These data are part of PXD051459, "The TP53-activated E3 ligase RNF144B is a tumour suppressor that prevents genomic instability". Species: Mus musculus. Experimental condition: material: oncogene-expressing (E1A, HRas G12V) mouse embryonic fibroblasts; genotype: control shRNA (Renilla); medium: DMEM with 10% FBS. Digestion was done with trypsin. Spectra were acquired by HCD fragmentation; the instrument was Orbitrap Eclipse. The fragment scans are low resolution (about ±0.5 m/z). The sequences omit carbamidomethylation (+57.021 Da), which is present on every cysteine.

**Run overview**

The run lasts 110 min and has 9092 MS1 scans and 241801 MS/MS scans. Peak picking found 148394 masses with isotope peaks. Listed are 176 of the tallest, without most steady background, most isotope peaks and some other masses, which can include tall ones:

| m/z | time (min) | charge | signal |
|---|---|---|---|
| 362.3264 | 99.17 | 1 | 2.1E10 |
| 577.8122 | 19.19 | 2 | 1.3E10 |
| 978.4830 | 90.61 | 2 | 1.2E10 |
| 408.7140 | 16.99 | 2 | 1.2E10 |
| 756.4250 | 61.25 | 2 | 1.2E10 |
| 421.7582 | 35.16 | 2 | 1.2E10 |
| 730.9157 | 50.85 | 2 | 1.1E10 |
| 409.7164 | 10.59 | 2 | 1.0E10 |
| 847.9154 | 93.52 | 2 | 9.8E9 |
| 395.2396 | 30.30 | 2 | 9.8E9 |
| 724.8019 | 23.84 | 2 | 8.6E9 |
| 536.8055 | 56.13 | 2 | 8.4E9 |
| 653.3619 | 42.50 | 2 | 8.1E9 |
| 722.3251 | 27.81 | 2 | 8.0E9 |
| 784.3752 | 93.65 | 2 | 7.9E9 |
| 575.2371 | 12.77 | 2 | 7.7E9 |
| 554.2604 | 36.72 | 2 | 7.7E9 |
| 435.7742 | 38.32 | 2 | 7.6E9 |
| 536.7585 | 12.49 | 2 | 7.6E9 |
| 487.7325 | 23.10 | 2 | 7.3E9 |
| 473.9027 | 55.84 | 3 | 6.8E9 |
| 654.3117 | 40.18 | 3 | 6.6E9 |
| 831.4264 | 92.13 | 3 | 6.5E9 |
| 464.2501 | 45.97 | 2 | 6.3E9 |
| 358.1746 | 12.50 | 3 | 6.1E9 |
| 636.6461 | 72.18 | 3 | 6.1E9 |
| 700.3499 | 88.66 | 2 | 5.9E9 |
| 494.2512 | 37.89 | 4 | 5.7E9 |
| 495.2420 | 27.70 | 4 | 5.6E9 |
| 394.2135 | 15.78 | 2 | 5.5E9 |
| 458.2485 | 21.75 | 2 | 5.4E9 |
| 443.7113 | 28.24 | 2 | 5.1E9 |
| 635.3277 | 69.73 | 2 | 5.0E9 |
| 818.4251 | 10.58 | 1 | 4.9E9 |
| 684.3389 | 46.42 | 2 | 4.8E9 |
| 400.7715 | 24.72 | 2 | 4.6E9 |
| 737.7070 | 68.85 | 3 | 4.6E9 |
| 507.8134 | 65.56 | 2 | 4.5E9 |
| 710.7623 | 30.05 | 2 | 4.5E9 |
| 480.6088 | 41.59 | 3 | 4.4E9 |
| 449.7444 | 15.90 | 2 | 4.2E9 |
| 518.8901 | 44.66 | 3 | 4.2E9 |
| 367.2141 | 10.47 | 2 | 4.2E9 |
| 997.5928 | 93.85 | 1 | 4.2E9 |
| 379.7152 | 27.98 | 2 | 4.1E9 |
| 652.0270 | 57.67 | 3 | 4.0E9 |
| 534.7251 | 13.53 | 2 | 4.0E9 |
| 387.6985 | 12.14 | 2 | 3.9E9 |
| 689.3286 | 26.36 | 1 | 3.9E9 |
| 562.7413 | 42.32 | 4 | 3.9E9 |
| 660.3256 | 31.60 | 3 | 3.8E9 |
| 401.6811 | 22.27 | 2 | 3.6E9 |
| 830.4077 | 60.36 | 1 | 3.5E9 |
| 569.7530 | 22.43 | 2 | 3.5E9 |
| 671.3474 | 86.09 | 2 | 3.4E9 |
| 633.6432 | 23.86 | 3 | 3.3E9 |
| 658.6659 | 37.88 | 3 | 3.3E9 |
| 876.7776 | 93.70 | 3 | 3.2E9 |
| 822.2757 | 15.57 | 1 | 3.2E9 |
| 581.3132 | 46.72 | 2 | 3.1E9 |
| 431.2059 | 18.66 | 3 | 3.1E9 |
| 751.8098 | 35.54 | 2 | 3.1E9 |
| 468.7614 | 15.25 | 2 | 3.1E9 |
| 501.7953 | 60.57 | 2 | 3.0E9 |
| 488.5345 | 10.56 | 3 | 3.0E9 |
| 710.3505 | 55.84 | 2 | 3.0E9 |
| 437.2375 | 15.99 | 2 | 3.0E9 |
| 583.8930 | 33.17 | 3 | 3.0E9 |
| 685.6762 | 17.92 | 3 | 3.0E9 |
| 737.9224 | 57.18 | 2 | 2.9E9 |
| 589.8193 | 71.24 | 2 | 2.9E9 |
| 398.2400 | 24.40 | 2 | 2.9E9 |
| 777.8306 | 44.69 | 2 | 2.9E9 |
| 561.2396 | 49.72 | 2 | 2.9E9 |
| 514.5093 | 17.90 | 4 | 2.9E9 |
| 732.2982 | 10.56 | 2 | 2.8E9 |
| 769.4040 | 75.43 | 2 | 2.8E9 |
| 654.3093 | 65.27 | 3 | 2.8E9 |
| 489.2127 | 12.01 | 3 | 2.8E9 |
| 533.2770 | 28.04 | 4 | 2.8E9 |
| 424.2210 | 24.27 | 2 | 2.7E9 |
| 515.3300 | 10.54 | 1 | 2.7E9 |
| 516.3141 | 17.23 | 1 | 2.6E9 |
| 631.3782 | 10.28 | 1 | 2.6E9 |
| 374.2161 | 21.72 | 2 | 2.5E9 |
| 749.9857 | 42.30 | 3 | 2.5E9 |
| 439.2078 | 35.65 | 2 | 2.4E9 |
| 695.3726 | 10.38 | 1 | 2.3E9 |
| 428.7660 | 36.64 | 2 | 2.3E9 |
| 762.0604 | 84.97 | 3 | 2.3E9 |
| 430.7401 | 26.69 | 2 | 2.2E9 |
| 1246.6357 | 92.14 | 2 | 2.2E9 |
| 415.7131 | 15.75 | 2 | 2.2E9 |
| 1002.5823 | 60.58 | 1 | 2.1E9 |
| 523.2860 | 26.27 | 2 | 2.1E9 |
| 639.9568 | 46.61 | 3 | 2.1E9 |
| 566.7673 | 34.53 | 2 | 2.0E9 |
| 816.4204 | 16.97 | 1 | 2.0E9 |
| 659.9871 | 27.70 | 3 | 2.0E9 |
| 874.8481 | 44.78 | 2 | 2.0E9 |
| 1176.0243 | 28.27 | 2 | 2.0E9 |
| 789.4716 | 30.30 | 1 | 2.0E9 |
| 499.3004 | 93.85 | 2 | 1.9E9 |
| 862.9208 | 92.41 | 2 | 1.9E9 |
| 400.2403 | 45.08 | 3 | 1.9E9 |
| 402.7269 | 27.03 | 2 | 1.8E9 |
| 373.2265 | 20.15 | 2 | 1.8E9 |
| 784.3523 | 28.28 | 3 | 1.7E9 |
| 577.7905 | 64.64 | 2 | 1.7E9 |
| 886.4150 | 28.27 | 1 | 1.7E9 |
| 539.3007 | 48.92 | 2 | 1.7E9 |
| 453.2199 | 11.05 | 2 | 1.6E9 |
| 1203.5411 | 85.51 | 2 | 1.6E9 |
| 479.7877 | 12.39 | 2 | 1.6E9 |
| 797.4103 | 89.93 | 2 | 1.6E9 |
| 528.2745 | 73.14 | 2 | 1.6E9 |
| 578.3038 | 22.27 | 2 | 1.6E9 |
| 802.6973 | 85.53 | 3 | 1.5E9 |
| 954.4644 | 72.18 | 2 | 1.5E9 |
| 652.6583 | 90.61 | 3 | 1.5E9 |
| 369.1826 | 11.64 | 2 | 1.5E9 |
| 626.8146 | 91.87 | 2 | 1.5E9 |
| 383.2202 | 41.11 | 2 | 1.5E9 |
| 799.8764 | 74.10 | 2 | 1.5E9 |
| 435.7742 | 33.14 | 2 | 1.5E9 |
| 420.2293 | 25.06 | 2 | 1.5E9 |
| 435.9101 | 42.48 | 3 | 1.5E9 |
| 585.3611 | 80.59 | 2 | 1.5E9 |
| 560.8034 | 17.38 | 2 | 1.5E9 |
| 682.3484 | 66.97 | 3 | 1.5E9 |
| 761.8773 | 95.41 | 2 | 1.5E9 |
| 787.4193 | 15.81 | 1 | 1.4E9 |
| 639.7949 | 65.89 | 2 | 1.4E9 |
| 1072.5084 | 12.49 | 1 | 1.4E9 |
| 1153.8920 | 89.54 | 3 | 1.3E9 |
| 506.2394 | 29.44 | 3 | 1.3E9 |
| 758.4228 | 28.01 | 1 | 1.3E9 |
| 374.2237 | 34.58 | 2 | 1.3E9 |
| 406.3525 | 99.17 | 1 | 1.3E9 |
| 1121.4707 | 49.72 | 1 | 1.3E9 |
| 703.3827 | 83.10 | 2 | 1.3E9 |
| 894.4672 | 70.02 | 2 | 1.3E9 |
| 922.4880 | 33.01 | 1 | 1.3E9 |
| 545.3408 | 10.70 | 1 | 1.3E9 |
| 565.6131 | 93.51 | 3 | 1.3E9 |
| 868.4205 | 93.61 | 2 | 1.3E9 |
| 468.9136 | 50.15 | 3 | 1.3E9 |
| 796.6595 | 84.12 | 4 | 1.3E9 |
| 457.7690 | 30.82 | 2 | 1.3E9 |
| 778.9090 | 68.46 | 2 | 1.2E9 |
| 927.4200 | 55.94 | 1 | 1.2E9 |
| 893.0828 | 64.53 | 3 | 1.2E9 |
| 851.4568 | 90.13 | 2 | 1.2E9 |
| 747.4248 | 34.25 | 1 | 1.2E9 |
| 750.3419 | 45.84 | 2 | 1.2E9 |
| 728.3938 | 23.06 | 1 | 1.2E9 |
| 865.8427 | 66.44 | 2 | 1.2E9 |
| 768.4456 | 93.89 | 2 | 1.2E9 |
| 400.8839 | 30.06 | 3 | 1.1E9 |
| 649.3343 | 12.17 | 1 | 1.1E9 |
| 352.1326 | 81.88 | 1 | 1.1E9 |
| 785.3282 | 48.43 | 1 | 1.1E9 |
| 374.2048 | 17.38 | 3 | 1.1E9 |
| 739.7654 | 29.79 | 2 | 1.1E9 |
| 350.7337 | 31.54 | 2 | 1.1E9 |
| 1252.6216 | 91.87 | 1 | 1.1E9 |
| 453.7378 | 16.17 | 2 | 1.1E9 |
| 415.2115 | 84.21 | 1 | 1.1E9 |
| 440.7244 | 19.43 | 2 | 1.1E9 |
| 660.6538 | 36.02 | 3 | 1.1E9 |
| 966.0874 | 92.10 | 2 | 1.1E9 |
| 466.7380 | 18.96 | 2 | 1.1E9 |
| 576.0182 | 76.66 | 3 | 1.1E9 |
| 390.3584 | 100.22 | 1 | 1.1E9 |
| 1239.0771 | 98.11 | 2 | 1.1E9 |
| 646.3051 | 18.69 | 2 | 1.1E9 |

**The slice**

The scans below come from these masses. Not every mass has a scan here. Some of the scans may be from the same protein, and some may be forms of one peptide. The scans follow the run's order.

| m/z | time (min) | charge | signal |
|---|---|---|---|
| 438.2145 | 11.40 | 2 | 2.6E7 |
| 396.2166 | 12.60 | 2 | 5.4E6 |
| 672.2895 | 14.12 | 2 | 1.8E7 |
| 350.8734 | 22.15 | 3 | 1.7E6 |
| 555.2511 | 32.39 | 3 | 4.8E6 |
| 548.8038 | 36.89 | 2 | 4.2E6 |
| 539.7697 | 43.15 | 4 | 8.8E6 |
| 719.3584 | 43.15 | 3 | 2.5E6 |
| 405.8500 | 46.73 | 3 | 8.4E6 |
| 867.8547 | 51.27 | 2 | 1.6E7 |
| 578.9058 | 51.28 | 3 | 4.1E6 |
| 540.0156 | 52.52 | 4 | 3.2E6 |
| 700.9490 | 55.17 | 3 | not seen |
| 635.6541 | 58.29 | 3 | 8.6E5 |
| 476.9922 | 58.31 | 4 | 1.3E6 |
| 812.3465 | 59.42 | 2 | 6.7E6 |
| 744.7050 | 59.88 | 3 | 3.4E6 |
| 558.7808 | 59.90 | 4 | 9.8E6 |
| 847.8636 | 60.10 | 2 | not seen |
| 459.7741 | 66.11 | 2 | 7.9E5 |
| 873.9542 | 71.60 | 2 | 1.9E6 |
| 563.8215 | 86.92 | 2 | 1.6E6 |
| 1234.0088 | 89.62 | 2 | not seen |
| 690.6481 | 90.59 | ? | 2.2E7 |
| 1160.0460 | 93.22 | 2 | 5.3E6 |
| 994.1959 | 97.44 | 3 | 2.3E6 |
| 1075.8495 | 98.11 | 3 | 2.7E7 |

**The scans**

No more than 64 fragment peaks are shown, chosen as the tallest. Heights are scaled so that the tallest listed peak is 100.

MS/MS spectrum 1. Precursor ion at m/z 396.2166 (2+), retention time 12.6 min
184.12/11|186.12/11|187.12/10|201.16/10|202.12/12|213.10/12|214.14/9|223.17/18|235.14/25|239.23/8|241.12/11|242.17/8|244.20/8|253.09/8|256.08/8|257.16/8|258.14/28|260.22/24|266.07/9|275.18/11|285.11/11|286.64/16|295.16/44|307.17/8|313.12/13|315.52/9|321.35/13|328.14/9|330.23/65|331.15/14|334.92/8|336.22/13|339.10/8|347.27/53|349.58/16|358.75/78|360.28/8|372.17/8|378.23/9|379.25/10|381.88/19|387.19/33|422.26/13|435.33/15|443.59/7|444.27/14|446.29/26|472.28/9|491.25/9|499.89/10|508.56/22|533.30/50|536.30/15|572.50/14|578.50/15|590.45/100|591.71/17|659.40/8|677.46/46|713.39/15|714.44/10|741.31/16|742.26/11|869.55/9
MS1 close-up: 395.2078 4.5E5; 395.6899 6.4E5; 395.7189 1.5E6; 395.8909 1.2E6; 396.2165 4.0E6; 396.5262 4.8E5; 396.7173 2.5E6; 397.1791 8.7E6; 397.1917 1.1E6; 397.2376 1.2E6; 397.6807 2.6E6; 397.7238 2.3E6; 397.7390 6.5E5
Peaks accounted for:
260.22 y2
347.27 y3
446.29 y4
533.30 y5
590.45 y6
677.46 y7
202.12 b3
659.40 y7-H2O
358.75 y8-H2O^2+
184.12 b3-H2O
241.12 b4-H2O
328.14 b5-H2O
330.23 y3-NH3 or y7-H2O^2+
387.19 precursor-H2O^2+
Peptide matches:
* GGSGSVSLK: confident

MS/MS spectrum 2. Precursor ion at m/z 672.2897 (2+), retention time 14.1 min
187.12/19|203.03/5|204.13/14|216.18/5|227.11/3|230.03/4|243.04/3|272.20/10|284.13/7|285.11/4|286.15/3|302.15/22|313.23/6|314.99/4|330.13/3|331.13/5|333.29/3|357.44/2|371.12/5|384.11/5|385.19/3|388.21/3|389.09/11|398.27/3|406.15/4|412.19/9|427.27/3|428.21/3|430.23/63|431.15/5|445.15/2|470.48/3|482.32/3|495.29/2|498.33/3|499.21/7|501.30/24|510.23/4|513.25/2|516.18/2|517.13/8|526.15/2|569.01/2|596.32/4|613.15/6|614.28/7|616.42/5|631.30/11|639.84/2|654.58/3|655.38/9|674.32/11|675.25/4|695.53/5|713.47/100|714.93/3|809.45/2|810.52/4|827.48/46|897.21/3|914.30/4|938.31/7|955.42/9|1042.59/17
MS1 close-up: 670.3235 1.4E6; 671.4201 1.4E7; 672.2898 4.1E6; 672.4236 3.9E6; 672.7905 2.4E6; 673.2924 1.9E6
Peaks accounted for:
204.13 y2
333.29 y3
430.23 y4
501.30 y5
616.42 y6
713.47 y7
827.48 y8
955.42 y9
1042.59 y10
187.12 b2
302.15 b3
389.09 b4
631.30 b6
914.30 b9
412.19 y4-H2O
809.45 y8-H2O
284.13 b3-H2O
371.12 b4-H2O
499.21 b5-H2O
614.28 b6-NH3
431.15 y4 isotope
Peptide matches:
* DADSQNPDAPEGK: confident

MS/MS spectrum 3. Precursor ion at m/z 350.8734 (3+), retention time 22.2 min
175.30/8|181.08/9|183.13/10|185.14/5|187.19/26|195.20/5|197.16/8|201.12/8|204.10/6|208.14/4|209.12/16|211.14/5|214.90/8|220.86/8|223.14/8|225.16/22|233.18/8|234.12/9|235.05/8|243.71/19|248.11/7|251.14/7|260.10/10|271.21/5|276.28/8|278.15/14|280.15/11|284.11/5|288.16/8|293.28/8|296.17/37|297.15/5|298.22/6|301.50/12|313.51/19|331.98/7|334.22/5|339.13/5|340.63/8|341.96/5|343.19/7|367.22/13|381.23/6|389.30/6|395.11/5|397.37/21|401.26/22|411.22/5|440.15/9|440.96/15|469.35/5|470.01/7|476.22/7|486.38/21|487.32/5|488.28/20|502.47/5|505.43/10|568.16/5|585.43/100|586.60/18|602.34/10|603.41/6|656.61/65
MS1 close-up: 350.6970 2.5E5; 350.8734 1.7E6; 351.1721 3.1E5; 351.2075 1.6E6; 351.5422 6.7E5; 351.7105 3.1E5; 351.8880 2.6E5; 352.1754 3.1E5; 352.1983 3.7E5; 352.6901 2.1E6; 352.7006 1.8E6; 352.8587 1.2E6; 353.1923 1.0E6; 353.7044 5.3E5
Peaks accounted for:
288.16 y2
401.26 y3
488.28 y4
585.43 y5
656.61 y6
397.37 y7^2+
440.96 y8^2+
395.11 b4
234.12 b5^2+
367.22 a4
586.60 y5 isotope
Peptide matches:
* VASHAPSLLR: confident

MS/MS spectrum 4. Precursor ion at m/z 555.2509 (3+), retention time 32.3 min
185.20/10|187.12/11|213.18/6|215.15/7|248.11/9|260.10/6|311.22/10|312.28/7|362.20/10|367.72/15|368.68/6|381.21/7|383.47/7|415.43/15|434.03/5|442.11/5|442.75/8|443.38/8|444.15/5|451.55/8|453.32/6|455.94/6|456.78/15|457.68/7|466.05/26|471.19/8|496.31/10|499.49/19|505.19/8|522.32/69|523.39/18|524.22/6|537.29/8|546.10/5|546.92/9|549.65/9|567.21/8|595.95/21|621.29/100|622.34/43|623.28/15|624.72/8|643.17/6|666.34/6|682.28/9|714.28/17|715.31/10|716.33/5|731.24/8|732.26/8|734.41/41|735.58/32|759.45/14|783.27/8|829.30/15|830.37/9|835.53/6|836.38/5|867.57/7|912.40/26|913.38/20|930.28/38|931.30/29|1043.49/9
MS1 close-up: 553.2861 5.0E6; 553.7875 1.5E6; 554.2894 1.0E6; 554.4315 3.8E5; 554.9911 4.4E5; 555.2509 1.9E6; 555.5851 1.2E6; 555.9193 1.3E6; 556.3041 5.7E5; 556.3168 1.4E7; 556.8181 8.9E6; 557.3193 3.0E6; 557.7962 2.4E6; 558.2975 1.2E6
Peaks accounted for:
505.19 y5
930.28 y10
466.05 y10^2+
451.55 b10^2+
215.15 y2-NH3
456.78 y10-H2O^2+
185.20 b2-H2O
Peptide matches:
* MAAEGASDPAGLSEGSGR with an M+1 precursor: tentative

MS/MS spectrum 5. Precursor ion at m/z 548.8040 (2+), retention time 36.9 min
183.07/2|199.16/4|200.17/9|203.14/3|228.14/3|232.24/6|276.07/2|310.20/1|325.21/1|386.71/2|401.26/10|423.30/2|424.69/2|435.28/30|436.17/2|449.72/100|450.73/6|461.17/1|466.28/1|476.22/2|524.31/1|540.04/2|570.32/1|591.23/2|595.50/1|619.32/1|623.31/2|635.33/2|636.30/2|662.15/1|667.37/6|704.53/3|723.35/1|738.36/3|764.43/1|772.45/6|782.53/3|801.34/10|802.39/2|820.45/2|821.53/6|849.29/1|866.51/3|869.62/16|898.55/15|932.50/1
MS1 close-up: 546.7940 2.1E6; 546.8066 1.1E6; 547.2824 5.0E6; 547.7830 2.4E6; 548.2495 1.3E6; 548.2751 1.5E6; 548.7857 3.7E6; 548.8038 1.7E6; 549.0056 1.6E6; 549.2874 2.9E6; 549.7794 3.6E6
Peaks accounted for:
772.45 y7
386.71 y7^2+
869.62 y8
435.28 y8^2+
228.14 b2
200.17 a2
Peptide matches:
* NLPPLTDAQK: tentative

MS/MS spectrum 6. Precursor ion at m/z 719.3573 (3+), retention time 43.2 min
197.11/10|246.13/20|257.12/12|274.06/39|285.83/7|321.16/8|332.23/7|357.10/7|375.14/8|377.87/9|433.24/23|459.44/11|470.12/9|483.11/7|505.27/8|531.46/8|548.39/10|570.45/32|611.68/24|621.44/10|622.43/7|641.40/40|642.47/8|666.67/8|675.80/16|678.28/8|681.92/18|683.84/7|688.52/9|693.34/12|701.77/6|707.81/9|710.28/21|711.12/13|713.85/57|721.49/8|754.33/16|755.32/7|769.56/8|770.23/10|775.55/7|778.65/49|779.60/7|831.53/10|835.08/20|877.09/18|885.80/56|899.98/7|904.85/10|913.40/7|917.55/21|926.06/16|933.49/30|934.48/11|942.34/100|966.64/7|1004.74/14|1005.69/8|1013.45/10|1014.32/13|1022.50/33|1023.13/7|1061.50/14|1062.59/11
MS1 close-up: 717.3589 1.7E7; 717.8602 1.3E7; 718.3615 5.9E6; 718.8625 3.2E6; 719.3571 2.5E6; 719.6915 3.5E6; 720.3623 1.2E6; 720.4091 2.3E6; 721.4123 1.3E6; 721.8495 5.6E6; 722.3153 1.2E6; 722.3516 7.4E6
Peaks accounted for:
332.23 y3
433.24 y4
570.45 y5
285.83 y5^2+
641.40 y6
321.16 y6^2+
754.33 y7
377.87 y7^2+
917.55 y8
459.44 y8^2+
1004.74 y9
1061.50 y10
531.46 y10^2+
778.65 y14^2+
835.08 y15^2+
885.80 y16^2+
942.34 y17^2+
681.92 y18^3+
274.06 b2
966.64 b8
548.39 b9^2+
701.77 b12^2+
769.56 y14-H2O^2+
246.13 a2
710.28 y13^2+ or a6
642.47 y6 isotope
755.32 y7 isotope
1062.59 y10 isotope
Peptide matches:
* LCLTLHNNEGSYLAHTQGK: confident

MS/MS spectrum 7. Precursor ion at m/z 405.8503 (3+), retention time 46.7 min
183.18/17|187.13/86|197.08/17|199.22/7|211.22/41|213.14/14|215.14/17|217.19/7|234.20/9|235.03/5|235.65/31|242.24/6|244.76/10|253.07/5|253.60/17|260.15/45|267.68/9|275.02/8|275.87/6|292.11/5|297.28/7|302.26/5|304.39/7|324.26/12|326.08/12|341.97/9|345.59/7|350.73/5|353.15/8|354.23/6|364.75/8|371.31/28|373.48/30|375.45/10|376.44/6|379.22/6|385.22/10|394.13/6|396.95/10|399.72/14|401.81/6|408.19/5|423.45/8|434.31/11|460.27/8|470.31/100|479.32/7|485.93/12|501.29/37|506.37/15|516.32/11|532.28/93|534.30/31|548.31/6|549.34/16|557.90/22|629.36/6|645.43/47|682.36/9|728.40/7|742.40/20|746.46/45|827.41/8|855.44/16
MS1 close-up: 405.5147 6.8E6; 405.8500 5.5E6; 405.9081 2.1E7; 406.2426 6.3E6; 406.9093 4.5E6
Peaks accounted for:
373.48 y3
187.13 y3^2+
Peptide matches:
* M(ox)QFSFEGPEK: tentative

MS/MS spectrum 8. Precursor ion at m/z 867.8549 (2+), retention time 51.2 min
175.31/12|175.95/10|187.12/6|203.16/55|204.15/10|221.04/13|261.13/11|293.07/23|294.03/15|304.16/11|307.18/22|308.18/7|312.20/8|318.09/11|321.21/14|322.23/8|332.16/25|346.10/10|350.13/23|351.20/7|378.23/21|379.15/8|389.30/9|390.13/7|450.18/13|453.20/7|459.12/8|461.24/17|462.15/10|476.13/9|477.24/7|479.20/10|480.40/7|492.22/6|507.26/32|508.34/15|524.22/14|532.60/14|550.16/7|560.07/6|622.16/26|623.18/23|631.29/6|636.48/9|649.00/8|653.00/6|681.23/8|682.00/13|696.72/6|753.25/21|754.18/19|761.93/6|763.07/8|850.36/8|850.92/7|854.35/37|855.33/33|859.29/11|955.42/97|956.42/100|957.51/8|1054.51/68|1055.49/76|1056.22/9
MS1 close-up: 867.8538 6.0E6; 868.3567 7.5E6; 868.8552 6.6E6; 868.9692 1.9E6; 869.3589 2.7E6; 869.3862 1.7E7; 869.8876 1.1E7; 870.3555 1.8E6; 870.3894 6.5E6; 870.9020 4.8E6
Peaks accounted for:
307.18 y2
378.23 y3
507.26 y4
622.16 y5
753.25 y6
854.35 y7
955.42 y8
1054.51 y9
203.16 b2
332.16 b3
389.30 b4
681.23 b6
304.16 a3
524.22 a5
Peptide matches:
* AMEGYEVTTMDEACK: confident

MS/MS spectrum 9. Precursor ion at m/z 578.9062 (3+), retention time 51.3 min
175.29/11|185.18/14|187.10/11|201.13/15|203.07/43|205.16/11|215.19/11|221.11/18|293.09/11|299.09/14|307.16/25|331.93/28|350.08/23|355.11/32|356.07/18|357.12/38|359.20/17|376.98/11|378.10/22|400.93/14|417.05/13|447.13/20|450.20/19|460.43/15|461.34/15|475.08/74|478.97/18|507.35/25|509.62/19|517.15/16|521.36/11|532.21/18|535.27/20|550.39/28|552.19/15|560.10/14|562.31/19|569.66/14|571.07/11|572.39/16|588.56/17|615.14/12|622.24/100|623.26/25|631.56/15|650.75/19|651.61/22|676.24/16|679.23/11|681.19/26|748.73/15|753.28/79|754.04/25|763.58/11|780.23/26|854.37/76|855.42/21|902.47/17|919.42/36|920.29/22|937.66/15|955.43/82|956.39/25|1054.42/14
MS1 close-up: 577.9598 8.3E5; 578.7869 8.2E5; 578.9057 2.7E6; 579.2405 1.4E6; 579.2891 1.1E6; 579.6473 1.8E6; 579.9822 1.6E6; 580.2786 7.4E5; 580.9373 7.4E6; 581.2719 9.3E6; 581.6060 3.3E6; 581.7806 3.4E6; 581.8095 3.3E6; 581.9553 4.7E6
Same neutral mass as scan 8, at another charge and at about the same time. Shared peaks include scan 8's y2, y3, y4, y5, y6, y7, y8 and y9.
Peaks accounted for:
307.16 y2
378.10 y3
507.35 y4
622.24 y5
753.28 y6
854.37 y7
955.43 y8
1054.42 y9
203.07 b2
552.19 b5
681.19 b6
780.23 b7
679.23 b12^2+
623.26 y5 isotope
855.42 y7 isotope
956.39 y8 isotope
Peptide matches:
* AMEGYEVTTMDEACK: confident

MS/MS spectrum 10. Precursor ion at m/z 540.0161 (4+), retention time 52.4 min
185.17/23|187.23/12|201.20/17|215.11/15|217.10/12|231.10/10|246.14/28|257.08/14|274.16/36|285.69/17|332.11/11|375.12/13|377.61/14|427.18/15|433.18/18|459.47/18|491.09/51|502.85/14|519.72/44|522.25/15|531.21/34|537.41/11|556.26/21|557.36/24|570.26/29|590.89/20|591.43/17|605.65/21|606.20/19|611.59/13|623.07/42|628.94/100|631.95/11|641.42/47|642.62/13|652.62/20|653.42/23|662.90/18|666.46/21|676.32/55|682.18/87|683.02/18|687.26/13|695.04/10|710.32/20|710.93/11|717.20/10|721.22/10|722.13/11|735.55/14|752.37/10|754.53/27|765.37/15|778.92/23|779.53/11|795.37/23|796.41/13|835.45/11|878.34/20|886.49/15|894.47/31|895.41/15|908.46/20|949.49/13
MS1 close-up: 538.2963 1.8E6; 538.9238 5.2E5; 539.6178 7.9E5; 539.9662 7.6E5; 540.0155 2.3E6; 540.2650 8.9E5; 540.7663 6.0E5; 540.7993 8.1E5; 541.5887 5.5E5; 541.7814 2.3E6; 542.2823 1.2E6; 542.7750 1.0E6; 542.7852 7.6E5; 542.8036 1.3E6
Against scan 6, the neutral mass is about 0.99 Da heavier. Recurring here: that scan's y4, y5, y6, y7, y8^2+, y10^2+, y14^2+ and y18^3+.
Peaks accounted for:
332.11 y3
433.18 y4
570.26 y5
641.42 y6
754.53 y7
459.47 y8^2+
502.85 y9^2+
531.21 y10^2+
778.92 y14^2+
519.72 y14^3+
628.94 y17^3+
682.18 y18^3+
274.16 b2
949.49 b8-H2O
246.14 a2
835.45 y15^2+ or b7-H2O
642.62 y6 isotope
Peptide matches:
* LCLTLHN(deam)NEGSYLAHTQGK: leaning
* LCLTLHNN(deam)EGSYLAHTQGK: doubtful

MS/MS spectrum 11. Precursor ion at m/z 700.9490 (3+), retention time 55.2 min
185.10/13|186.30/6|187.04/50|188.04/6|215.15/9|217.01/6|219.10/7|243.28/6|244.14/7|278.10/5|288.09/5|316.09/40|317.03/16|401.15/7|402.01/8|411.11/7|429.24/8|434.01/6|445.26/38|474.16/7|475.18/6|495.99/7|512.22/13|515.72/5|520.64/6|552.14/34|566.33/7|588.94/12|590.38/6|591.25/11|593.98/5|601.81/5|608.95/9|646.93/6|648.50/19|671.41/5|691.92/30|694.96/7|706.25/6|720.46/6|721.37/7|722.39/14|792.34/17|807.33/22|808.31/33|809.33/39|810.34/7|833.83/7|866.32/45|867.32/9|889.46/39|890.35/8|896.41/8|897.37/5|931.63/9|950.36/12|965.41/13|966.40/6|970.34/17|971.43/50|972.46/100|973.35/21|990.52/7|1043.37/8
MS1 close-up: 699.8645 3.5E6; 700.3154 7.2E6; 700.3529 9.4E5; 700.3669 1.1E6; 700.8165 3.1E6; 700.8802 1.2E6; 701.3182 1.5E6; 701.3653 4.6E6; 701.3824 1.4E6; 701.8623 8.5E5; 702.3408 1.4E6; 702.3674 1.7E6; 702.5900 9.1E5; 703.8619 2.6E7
Peaks accounted for:
591.25 y5
706.25 y6
866.32 y7
965.41 y8
187.04 b2
244.14 b3
950.36 b8
867.32 y7 isotope
966.40 y8 isotope
Peptide matches:
* VSGQCCEEWVCDEDSIK: confident

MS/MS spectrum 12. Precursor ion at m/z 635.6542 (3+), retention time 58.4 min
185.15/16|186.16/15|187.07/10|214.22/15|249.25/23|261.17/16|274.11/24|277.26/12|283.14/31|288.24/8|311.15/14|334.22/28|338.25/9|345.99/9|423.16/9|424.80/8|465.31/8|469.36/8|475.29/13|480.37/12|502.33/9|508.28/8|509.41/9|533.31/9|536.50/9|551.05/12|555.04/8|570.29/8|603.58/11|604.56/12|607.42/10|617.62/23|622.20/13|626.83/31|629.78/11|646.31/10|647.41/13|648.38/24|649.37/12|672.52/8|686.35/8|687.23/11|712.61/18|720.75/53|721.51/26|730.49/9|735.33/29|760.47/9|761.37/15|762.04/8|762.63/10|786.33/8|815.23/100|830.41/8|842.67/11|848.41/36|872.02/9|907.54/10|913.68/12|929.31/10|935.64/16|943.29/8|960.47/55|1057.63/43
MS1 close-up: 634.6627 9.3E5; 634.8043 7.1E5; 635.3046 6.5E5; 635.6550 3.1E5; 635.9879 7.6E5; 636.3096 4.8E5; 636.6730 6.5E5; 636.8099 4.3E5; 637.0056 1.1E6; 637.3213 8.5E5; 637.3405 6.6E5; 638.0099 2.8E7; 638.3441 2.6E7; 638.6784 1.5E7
Peaks accounted for:
338.25 y2
475.29 y3
687.23 y5
672.52 y11^2+
720.75 y12^2+
786.33 y13^2+
277.26 b2
334.22 b3
465.31 b4
943.29 b9
249.25 a2
647.41 a6
815.23 y14^2+ or y6
629.78 precursor-H2O^3+
Peptide matches:
* YLGMPINGPFKPDHYR: confident

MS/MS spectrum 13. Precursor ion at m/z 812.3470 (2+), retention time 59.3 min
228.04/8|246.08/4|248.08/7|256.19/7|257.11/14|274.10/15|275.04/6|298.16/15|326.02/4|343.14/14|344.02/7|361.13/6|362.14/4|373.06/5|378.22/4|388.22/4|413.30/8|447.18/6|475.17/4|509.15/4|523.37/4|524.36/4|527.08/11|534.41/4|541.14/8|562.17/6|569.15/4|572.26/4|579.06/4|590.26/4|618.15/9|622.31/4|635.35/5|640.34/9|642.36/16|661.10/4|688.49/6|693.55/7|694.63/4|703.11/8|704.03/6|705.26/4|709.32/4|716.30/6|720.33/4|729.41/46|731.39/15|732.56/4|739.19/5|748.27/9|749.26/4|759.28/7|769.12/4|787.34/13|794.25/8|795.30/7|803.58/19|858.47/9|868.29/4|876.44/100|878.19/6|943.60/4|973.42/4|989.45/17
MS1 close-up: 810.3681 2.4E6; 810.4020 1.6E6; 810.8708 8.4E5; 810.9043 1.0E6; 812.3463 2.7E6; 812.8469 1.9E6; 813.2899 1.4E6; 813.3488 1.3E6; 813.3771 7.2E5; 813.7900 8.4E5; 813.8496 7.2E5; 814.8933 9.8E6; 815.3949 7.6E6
Peaks accounted for:
298.16 y3
413.30 y4
642.36 y6
729.41 y7
876.44 y8
989.45 y9
274.10 b2
361.13 b3
635.35 b5
748.27 b6
858.47 y8-H2O
256.19 b2-H2O
257.11 b2-NH3
343.14 b3-H2O
618.15 b5-NH3
731.39 b6-NH3
246.08 a2
720.33 a6
803.58 precursor-H2O^2+
732.56 b6-NH3 isotope
749.26 b6 isotope
Peptide matches:
* WSSCNIFSTQDHAA: confident

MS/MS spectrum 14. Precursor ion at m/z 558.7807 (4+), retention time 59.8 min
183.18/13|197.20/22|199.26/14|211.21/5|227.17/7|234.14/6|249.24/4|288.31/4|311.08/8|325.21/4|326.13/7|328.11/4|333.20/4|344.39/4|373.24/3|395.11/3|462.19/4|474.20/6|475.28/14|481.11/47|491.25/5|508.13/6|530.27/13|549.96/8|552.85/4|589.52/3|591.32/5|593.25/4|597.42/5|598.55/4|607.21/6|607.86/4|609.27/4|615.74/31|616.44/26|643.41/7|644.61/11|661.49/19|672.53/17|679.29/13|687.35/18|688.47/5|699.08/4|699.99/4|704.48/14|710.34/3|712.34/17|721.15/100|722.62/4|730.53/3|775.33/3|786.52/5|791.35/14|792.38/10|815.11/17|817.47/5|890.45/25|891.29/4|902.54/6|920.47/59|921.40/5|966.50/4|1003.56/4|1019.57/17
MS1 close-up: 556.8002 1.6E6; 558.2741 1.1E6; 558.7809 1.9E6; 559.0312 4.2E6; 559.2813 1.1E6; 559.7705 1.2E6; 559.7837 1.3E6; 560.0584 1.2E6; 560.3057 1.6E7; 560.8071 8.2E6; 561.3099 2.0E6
Relative to scan 12, this peptide measures about 327.15 Da heavier. The peaks in common include that scan's y3, y5, y11^2+, y12^2+ and y13^2+. Moved by the same mass: scan 12's b3 to 661.49 (b6 here).
Peaks accounted for:
475.28 y3
687.35 y5
530.27 y8^2+
615.74 y10^2+
672.53 y11^2+
721.15 y12^2+
481.11 y12^3+
786.52 y13^2+
815.11 y14^2+
328.11 b3
491.25 b4
661.49 b6
183.18 b2-NH3
474.20 b4-NH3
643.41 b6-H2O
775.33 b7-NH3
549.96 b10-H2O^2+ or y9-H2O^2+
712.34 y12-NH3^2+ or y12-H2O^2+
688.47 y5 isotope
Peptide matches:
* QAQYLGMPINGPFKPDHYR: confident

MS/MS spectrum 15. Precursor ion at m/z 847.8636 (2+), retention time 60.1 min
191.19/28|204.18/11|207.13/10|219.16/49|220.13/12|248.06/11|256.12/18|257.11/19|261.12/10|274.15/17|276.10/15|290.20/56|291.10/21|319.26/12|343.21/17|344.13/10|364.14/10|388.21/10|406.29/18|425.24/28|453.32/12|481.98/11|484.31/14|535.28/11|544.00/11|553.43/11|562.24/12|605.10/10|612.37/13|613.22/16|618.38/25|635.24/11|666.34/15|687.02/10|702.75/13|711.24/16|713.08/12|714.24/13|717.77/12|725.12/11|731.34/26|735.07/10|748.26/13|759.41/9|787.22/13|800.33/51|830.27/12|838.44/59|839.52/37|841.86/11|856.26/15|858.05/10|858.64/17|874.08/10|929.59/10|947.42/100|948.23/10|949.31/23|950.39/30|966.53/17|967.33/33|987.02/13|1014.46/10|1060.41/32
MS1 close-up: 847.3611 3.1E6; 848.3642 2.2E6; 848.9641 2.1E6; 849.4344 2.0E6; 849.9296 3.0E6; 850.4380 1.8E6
Relative to scan 13, this peptide measures about 71.03 Da heavier. The peaks in common include that scan's b2, b5 and b6. Shifted by that mass: that scan's y4 to 484.31 (y5 here), y7 to 800.33 (y8 here), y8 to 947.42 (y9 here), y9 to 1060.41 (y10 here).
Peaks accounted for:
484.31 y5
612.37 y6
800.33 y8
947.42 y9
1060.41 y10
274.15 b2
635.24 b5
748.26 b6
256.12 b2-H2O
343.21 b3-H2O
731.34 b6-NH3
838.44 precursor-H2O^2+
948.23 y9 isotope
Peptide matches:
* WSSCNIFSTQDHAAA: confident

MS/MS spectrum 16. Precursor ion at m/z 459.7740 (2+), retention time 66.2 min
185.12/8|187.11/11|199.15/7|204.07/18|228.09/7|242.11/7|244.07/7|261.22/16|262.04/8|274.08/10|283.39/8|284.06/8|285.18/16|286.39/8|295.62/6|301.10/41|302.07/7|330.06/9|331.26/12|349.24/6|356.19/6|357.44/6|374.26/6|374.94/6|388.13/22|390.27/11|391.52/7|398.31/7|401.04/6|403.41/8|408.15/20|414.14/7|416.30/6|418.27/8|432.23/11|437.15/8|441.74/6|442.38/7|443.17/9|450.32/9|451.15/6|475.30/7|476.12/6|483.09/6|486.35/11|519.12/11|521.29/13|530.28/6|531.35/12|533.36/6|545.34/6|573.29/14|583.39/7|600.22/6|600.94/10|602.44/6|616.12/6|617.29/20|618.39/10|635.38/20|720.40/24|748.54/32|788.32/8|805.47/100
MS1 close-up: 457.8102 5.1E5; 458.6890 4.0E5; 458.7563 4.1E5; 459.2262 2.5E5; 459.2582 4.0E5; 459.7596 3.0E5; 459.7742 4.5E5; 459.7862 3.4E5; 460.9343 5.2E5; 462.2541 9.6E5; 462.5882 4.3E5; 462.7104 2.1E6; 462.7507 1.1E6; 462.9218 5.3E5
Peaks accounted for:
261.22 y2
408.15 y3
521.29 y4
635.38 y5
748.54 y6
805.47 y7
398.31 b4
390.27 y3-H2O
Peptide matches:
* IGLNLFNK: confident

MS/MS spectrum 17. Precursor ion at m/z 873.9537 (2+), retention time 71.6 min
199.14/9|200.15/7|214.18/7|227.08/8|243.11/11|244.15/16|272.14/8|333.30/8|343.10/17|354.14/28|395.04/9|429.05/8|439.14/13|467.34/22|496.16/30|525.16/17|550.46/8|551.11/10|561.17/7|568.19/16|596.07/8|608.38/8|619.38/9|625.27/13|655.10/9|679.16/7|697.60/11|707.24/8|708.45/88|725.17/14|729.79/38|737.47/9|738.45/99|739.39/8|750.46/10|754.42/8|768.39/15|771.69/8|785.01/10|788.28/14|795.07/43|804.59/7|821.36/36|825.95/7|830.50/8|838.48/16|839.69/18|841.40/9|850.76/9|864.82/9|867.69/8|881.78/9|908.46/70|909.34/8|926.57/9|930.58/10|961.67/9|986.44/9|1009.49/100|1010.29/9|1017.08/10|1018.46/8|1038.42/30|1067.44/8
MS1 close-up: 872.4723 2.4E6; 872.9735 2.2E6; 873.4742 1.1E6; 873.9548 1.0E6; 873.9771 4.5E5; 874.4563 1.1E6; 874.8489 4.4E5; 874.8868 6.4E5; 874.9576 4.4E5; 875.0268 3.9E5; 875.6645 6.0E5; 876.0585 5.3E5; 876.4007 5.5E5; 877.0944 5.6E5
Peaks accounted for:
333.30 y3
496.16 y4
708.45 y6
821.36 y7
908.46 y8
1009.49 y9
795.07 y15^2+
830.50 y16^2+
272.14 b3
625.27 b7
738.45 b8
926.57 b10
804.59 y7-NH3
608.38 b7-NH3
244.15 a3 or y2-H2O
864.82 precursor-H2O^2+
739.39 b8 isotope
909.34 y8 isotope
Peptide matches:
* SALPAGQLTSLPDYASR: confident

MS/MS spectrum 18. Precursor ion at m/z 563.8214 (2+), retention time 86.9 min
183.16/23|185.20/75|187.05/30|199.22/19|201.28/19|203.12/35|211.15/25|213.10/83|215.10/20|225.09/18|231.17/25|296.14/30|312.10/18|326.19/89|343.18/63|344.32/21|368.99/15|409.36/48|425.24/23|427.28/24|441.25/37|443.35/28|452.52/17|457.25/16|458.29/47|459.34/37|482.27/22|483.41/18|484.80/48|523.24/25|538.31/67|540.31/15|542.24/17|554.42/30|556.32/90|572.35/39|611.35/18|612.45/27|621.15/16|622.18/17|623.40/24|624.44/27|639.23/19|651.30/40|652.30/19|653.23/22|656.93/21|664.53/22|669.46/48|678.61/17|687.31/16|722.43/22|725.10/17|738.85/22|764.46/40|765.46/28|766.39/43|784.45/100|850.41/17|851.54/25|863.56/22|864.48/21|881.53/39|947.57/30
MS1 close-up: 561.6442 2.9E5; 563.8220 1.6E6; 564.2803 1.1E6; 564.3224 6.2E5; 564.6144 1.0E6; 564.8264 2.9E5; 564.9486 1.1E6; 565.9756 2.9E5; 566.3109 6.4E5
Peaks accounted for:
343.18 y3
458.29 y4
213.10 b2
326.19 b3
427.28 b4
556.32 b5
669.46 b6
784.45 b7
881.53 b8
409.36 b4-H2O
538.31 b5-H2O
766.39 b7-H2O
863.56 b8-H2O
185.20 a2
Peptide matches:
* VIITEIDPIN: confident

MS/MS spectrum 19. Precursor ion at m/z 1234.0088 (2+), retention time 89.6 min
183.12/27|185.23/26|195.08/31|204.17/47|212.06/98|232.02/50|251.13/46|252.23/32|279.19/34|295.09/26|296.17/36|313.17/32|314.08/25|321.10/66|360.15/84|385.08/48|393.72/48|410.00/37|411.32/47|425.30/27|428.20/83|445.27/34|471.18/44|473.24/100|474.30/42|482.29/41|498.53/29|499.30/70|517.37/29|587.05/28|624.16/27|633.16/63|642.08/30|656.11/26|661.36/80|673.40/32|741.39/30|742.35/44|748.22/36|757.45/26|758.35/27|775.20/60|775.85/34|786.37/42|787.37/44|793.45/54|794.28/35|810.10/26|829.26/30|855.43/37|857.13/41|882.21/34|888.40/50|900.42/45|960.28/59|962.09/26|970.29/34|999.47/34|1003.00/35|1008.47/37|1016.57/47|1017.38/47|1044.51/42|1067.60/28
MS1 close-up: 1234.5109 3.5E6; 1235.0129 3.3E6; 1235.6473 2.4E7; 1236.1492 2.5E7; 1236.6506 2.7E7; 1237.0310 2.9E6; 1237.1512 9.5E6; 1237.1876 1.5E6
Peaks accounted for:
321.10 y3
793.45 y7
1044.51 y9
212.06 b2
313.17 b3
428.20 b4
499.30 b5
787.37 b7
900.42 b8
195.08 b2-NH3
295.09 b3-H2O
296.17 b3-NH3
794.28 y7 isotope
Peptide matches:
* NPTDACQLNYDMHNPFDICAA: confident

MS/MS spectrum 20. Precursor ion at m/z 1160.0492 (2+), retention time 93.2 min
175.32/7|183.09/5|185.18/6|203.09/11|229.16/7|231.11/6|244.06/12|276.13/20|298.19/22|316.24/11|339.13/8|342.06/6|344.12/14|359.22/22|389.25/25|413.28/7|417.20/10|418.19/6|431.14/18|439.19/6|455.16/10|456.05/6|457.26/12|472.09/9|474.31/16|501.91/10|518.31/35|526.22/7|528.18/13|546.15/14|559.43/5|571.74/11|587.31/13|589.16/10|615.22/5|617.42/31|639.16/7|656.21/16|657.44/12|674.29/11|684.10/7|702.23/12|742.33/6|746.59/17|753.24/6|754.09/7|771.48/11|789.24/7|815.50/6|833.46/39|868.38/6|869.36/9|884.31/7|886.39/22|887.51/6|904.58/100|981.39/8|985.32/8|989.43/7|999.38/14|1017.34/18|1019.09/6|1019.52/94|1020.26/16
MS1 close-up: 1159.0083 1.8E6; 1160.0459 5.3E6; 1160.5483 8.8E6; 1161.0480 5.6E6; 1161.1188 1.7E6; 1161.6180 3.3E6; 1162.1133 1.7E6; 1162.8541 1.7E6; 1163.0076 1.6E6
Peaks accounted for:
276.13 y2
389.25 y3
518.31 y4
617.42 y5
746.59 y6
833.46 y7
904.58 y8
1019.52 y9
203.09 b2
316.24 b3
431.14 b4
546.15 b5
674.29 b6
789.24 b7
1017.34 b9
815.50 y7-H2O
185.18 b2-H2O
298.19 b3-H2O
413.28 b4-H2O
528.18 b5-H2O
656.21 b6-H2O
771.48 b7-H2O
999.38 b9-H2O
989.43 a9
886.39 b8-H2O or y8-H2O
Peptide matches:
* DSLDDQDDLLGLDASEVELTR: confident

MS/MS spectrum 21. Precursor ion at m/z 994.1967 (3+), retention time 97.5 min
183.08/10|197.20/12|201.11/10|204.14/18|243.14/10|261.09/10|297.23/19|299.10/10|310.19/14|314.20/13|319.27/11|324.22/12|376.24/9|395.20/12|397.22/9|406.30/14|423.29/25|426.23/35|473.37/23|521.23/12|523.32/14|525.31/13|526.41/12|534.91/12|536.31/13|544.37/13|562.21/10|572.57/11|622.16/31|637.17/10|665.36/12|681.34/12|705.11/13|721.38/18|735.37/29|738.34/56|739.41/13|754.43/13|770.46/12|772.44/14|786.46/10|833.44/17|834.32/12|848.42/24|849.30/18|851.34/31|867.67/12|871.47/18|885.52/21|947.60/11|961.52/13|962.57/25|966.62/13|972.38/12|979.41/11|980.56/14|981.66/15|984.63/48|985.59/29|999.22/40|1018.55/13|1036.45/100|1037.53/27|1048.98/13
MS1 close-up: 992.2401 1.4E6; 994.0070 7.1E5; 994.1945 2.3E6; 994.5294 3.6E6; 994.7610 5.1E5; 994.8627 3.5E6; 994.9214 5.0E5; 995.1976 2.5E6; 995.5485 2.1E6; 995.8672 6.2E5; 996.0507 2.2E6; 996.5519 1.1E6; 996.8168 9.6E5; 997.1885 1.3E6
Peaks accounted for:
204.14 y2
319.27 y3
406.30 y4
521.23 y5
261.09 y5^2+
681.34 y6
738.34 y7
851.34 y8
426.23 y8^2+
979.41 y9
1036.45 y10
786.46 y15^2+
999.22 y19^2+
243.14 b2
314.20 b3
562.21 b5
772.44 b7
885.52 b8
984.63 b9
966.62 b9-H2O
739.41 y7 isotope
985.59 b9 isotope
1037.53 y10 isotope
Peptide matches:
* IEAFTPLLVPAQEPVILLGQIGCDSN(deam)GK: confident

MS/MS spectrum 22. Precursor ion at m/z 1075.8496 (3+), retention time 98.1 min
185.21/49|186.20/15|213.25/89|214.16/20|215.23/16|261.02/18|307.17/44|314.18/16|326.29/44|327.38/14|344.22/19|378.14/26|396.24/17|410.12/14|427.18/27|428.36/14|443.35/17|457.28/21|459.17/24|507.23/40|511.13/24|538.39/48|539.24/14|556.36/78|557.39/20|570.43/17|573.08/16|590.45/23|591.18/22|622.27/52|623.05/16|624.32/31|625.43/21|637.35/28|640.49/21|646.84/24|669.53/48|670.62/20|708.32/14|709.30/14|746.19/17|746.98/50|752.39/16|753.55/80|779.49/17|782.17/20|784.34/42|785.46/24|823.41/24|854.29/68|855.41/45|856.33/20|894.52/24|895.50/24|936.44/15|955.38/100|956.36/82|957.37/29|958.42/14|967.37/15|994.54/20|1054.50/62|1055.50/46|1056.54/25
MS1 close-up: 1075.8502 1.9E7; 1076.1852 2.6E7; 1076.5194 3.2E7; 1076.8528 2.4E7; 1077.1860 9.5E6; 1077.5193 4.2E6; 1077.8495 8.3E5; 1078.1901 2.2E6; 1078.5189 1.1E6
Compared with scan 9, the neutral mass is about 1490.83 Da heavier. The peaks in common include that scan's y2, y3, y4, y5, y7, y8 and y9.
Peaks accounted for:
307.17 y2
378.14 y3
507.23 y4
622.27 y5
854.29 y7
955.38 y8
1054.50 y9
967.37 y17^2+
213.25 b2
326.29 b3
556.36 b5
669.53 b6
784.34 b7
994.54 b9
782.17 b15^2+
894.52 y16-H2O^2+
538.39 b5-H2O
185.21 a2
539.24 b5-H2O isotope
557.39 b5 isotope
670.62 b6 isotope
785.46 b7 isotope
855.41 y7 isotope
1055.50 y9 isotope
Peptide matches:
* VIITEIDPINALQAAMEGYEVTTMDEACK: confident

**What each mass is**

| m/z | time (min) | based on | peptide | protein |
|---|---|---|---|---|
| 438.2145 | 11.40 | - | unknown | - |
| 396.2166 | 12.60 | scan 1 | GGSGSVSLK | Pola2 |
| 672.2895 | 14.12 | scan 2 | DADSQNPDAPEGK | Copa |
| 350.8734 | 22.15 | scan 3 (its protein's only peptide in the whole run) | VASHAPSLLR | Bid (rests on one peptide) |
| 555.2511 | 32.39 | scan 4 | MAAEGASDPAGLSEGSGR with an M+1 precursor (only a guess) | Smchd1, if the peptide is right |
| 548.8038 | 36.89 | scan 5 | NLPPLTDAQK (only a guess) | Cops7a, if the peptide is right |
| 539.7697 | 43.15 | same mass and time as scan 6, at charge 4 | LCLTLHNNEGSYLAHTQGK | Sf3a2 |
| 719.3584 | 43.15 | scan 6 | LCLTLHNNEGSYLAHTQGK | Sf3a2 |
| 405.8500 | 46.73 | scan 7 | M(ox)QFSFEGPEK (uncertain) | Iqsec1, if the peptide is right |
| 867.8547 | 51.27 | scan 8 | AMEGYEVTTMDEACK | Ahcy |
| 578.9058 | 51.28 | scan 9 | AMEGYEVTTMDEACK | Ahcy |
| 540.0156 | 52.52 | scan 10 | LCLTLHN(deam)NEGSYLAHTQGK (site uncertain) | Sf3a2 |
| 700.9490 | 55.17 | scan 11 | VSGQCCEEWVCDEDSIK | Ccn1 |
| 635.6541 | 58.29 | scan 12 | YLGMPINGPFKPDHYR | Ahcy |
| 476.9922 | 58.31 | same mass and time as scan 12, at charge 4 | YLGMPINGPFKPDHYR | Ahcy |
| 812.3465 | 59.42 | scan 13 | WSSCNIFSTQDHAA | Ahcy |
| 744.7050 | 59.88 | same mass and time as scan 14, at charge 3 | QAQYLGMPINGPFKPDHYR | Ahcy |
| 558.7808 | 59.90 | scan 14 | QAQYLGMPINGPFKPDHYR | Ahcy |
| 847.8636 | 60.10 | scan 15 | WSSCNIFSTQDHAAA | Ahcy |
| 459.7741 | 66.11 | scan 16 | IGLNLFNK | Iqsec1 (or a close relative) |
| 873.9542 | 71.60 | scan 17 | SALPAGQLTSLPDYASR | Trap1 |
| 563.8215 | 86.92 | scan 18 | VIITEIDPIN | Ahcy |
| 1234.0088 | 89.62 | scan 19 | NPTDACQLNYDMHNPFDICAA | Copa |
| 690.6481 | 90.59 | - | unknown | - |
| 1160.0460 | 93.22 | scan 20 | DSLDDQDDLLGLDASEVELTR | Ccn1 |
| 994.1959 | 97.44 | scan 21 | IEAFTPLLVPAQEPVILLGQIGCDSN(deam)GK | Pola2 |
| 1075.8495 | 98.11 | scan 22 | VIITEIDPINALQAAMEGYEVTTMDEACK | Ahcy |

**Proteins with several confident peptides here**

- Scans 1 and 21: 2 peptides of DNA polymerase alpha subunit B (Pola2, P33611). These scans cover residues 186-194 and 237-264 of its 600 residues.
- Scans 2 and 19: 2 peptides of Coatomer subunit alpha (Copa, Q8CIE6). These scans cover residues 399-411 and 1151-1171 of its 1224 residues.
- Scans 8, 9, 12, 13, 14, 15, 18 and 22: 7 peptides of Adenosylhomocysteinase (Ahcy, P50247). These scans cover residues 76-90, 239-267 and 413-431 of its 432 residues.
- Scans 11 and 20: 2 peptides of CCN family member 1 (Ccn1, P18406). These scans cover residues 153-190 of its 379 residues.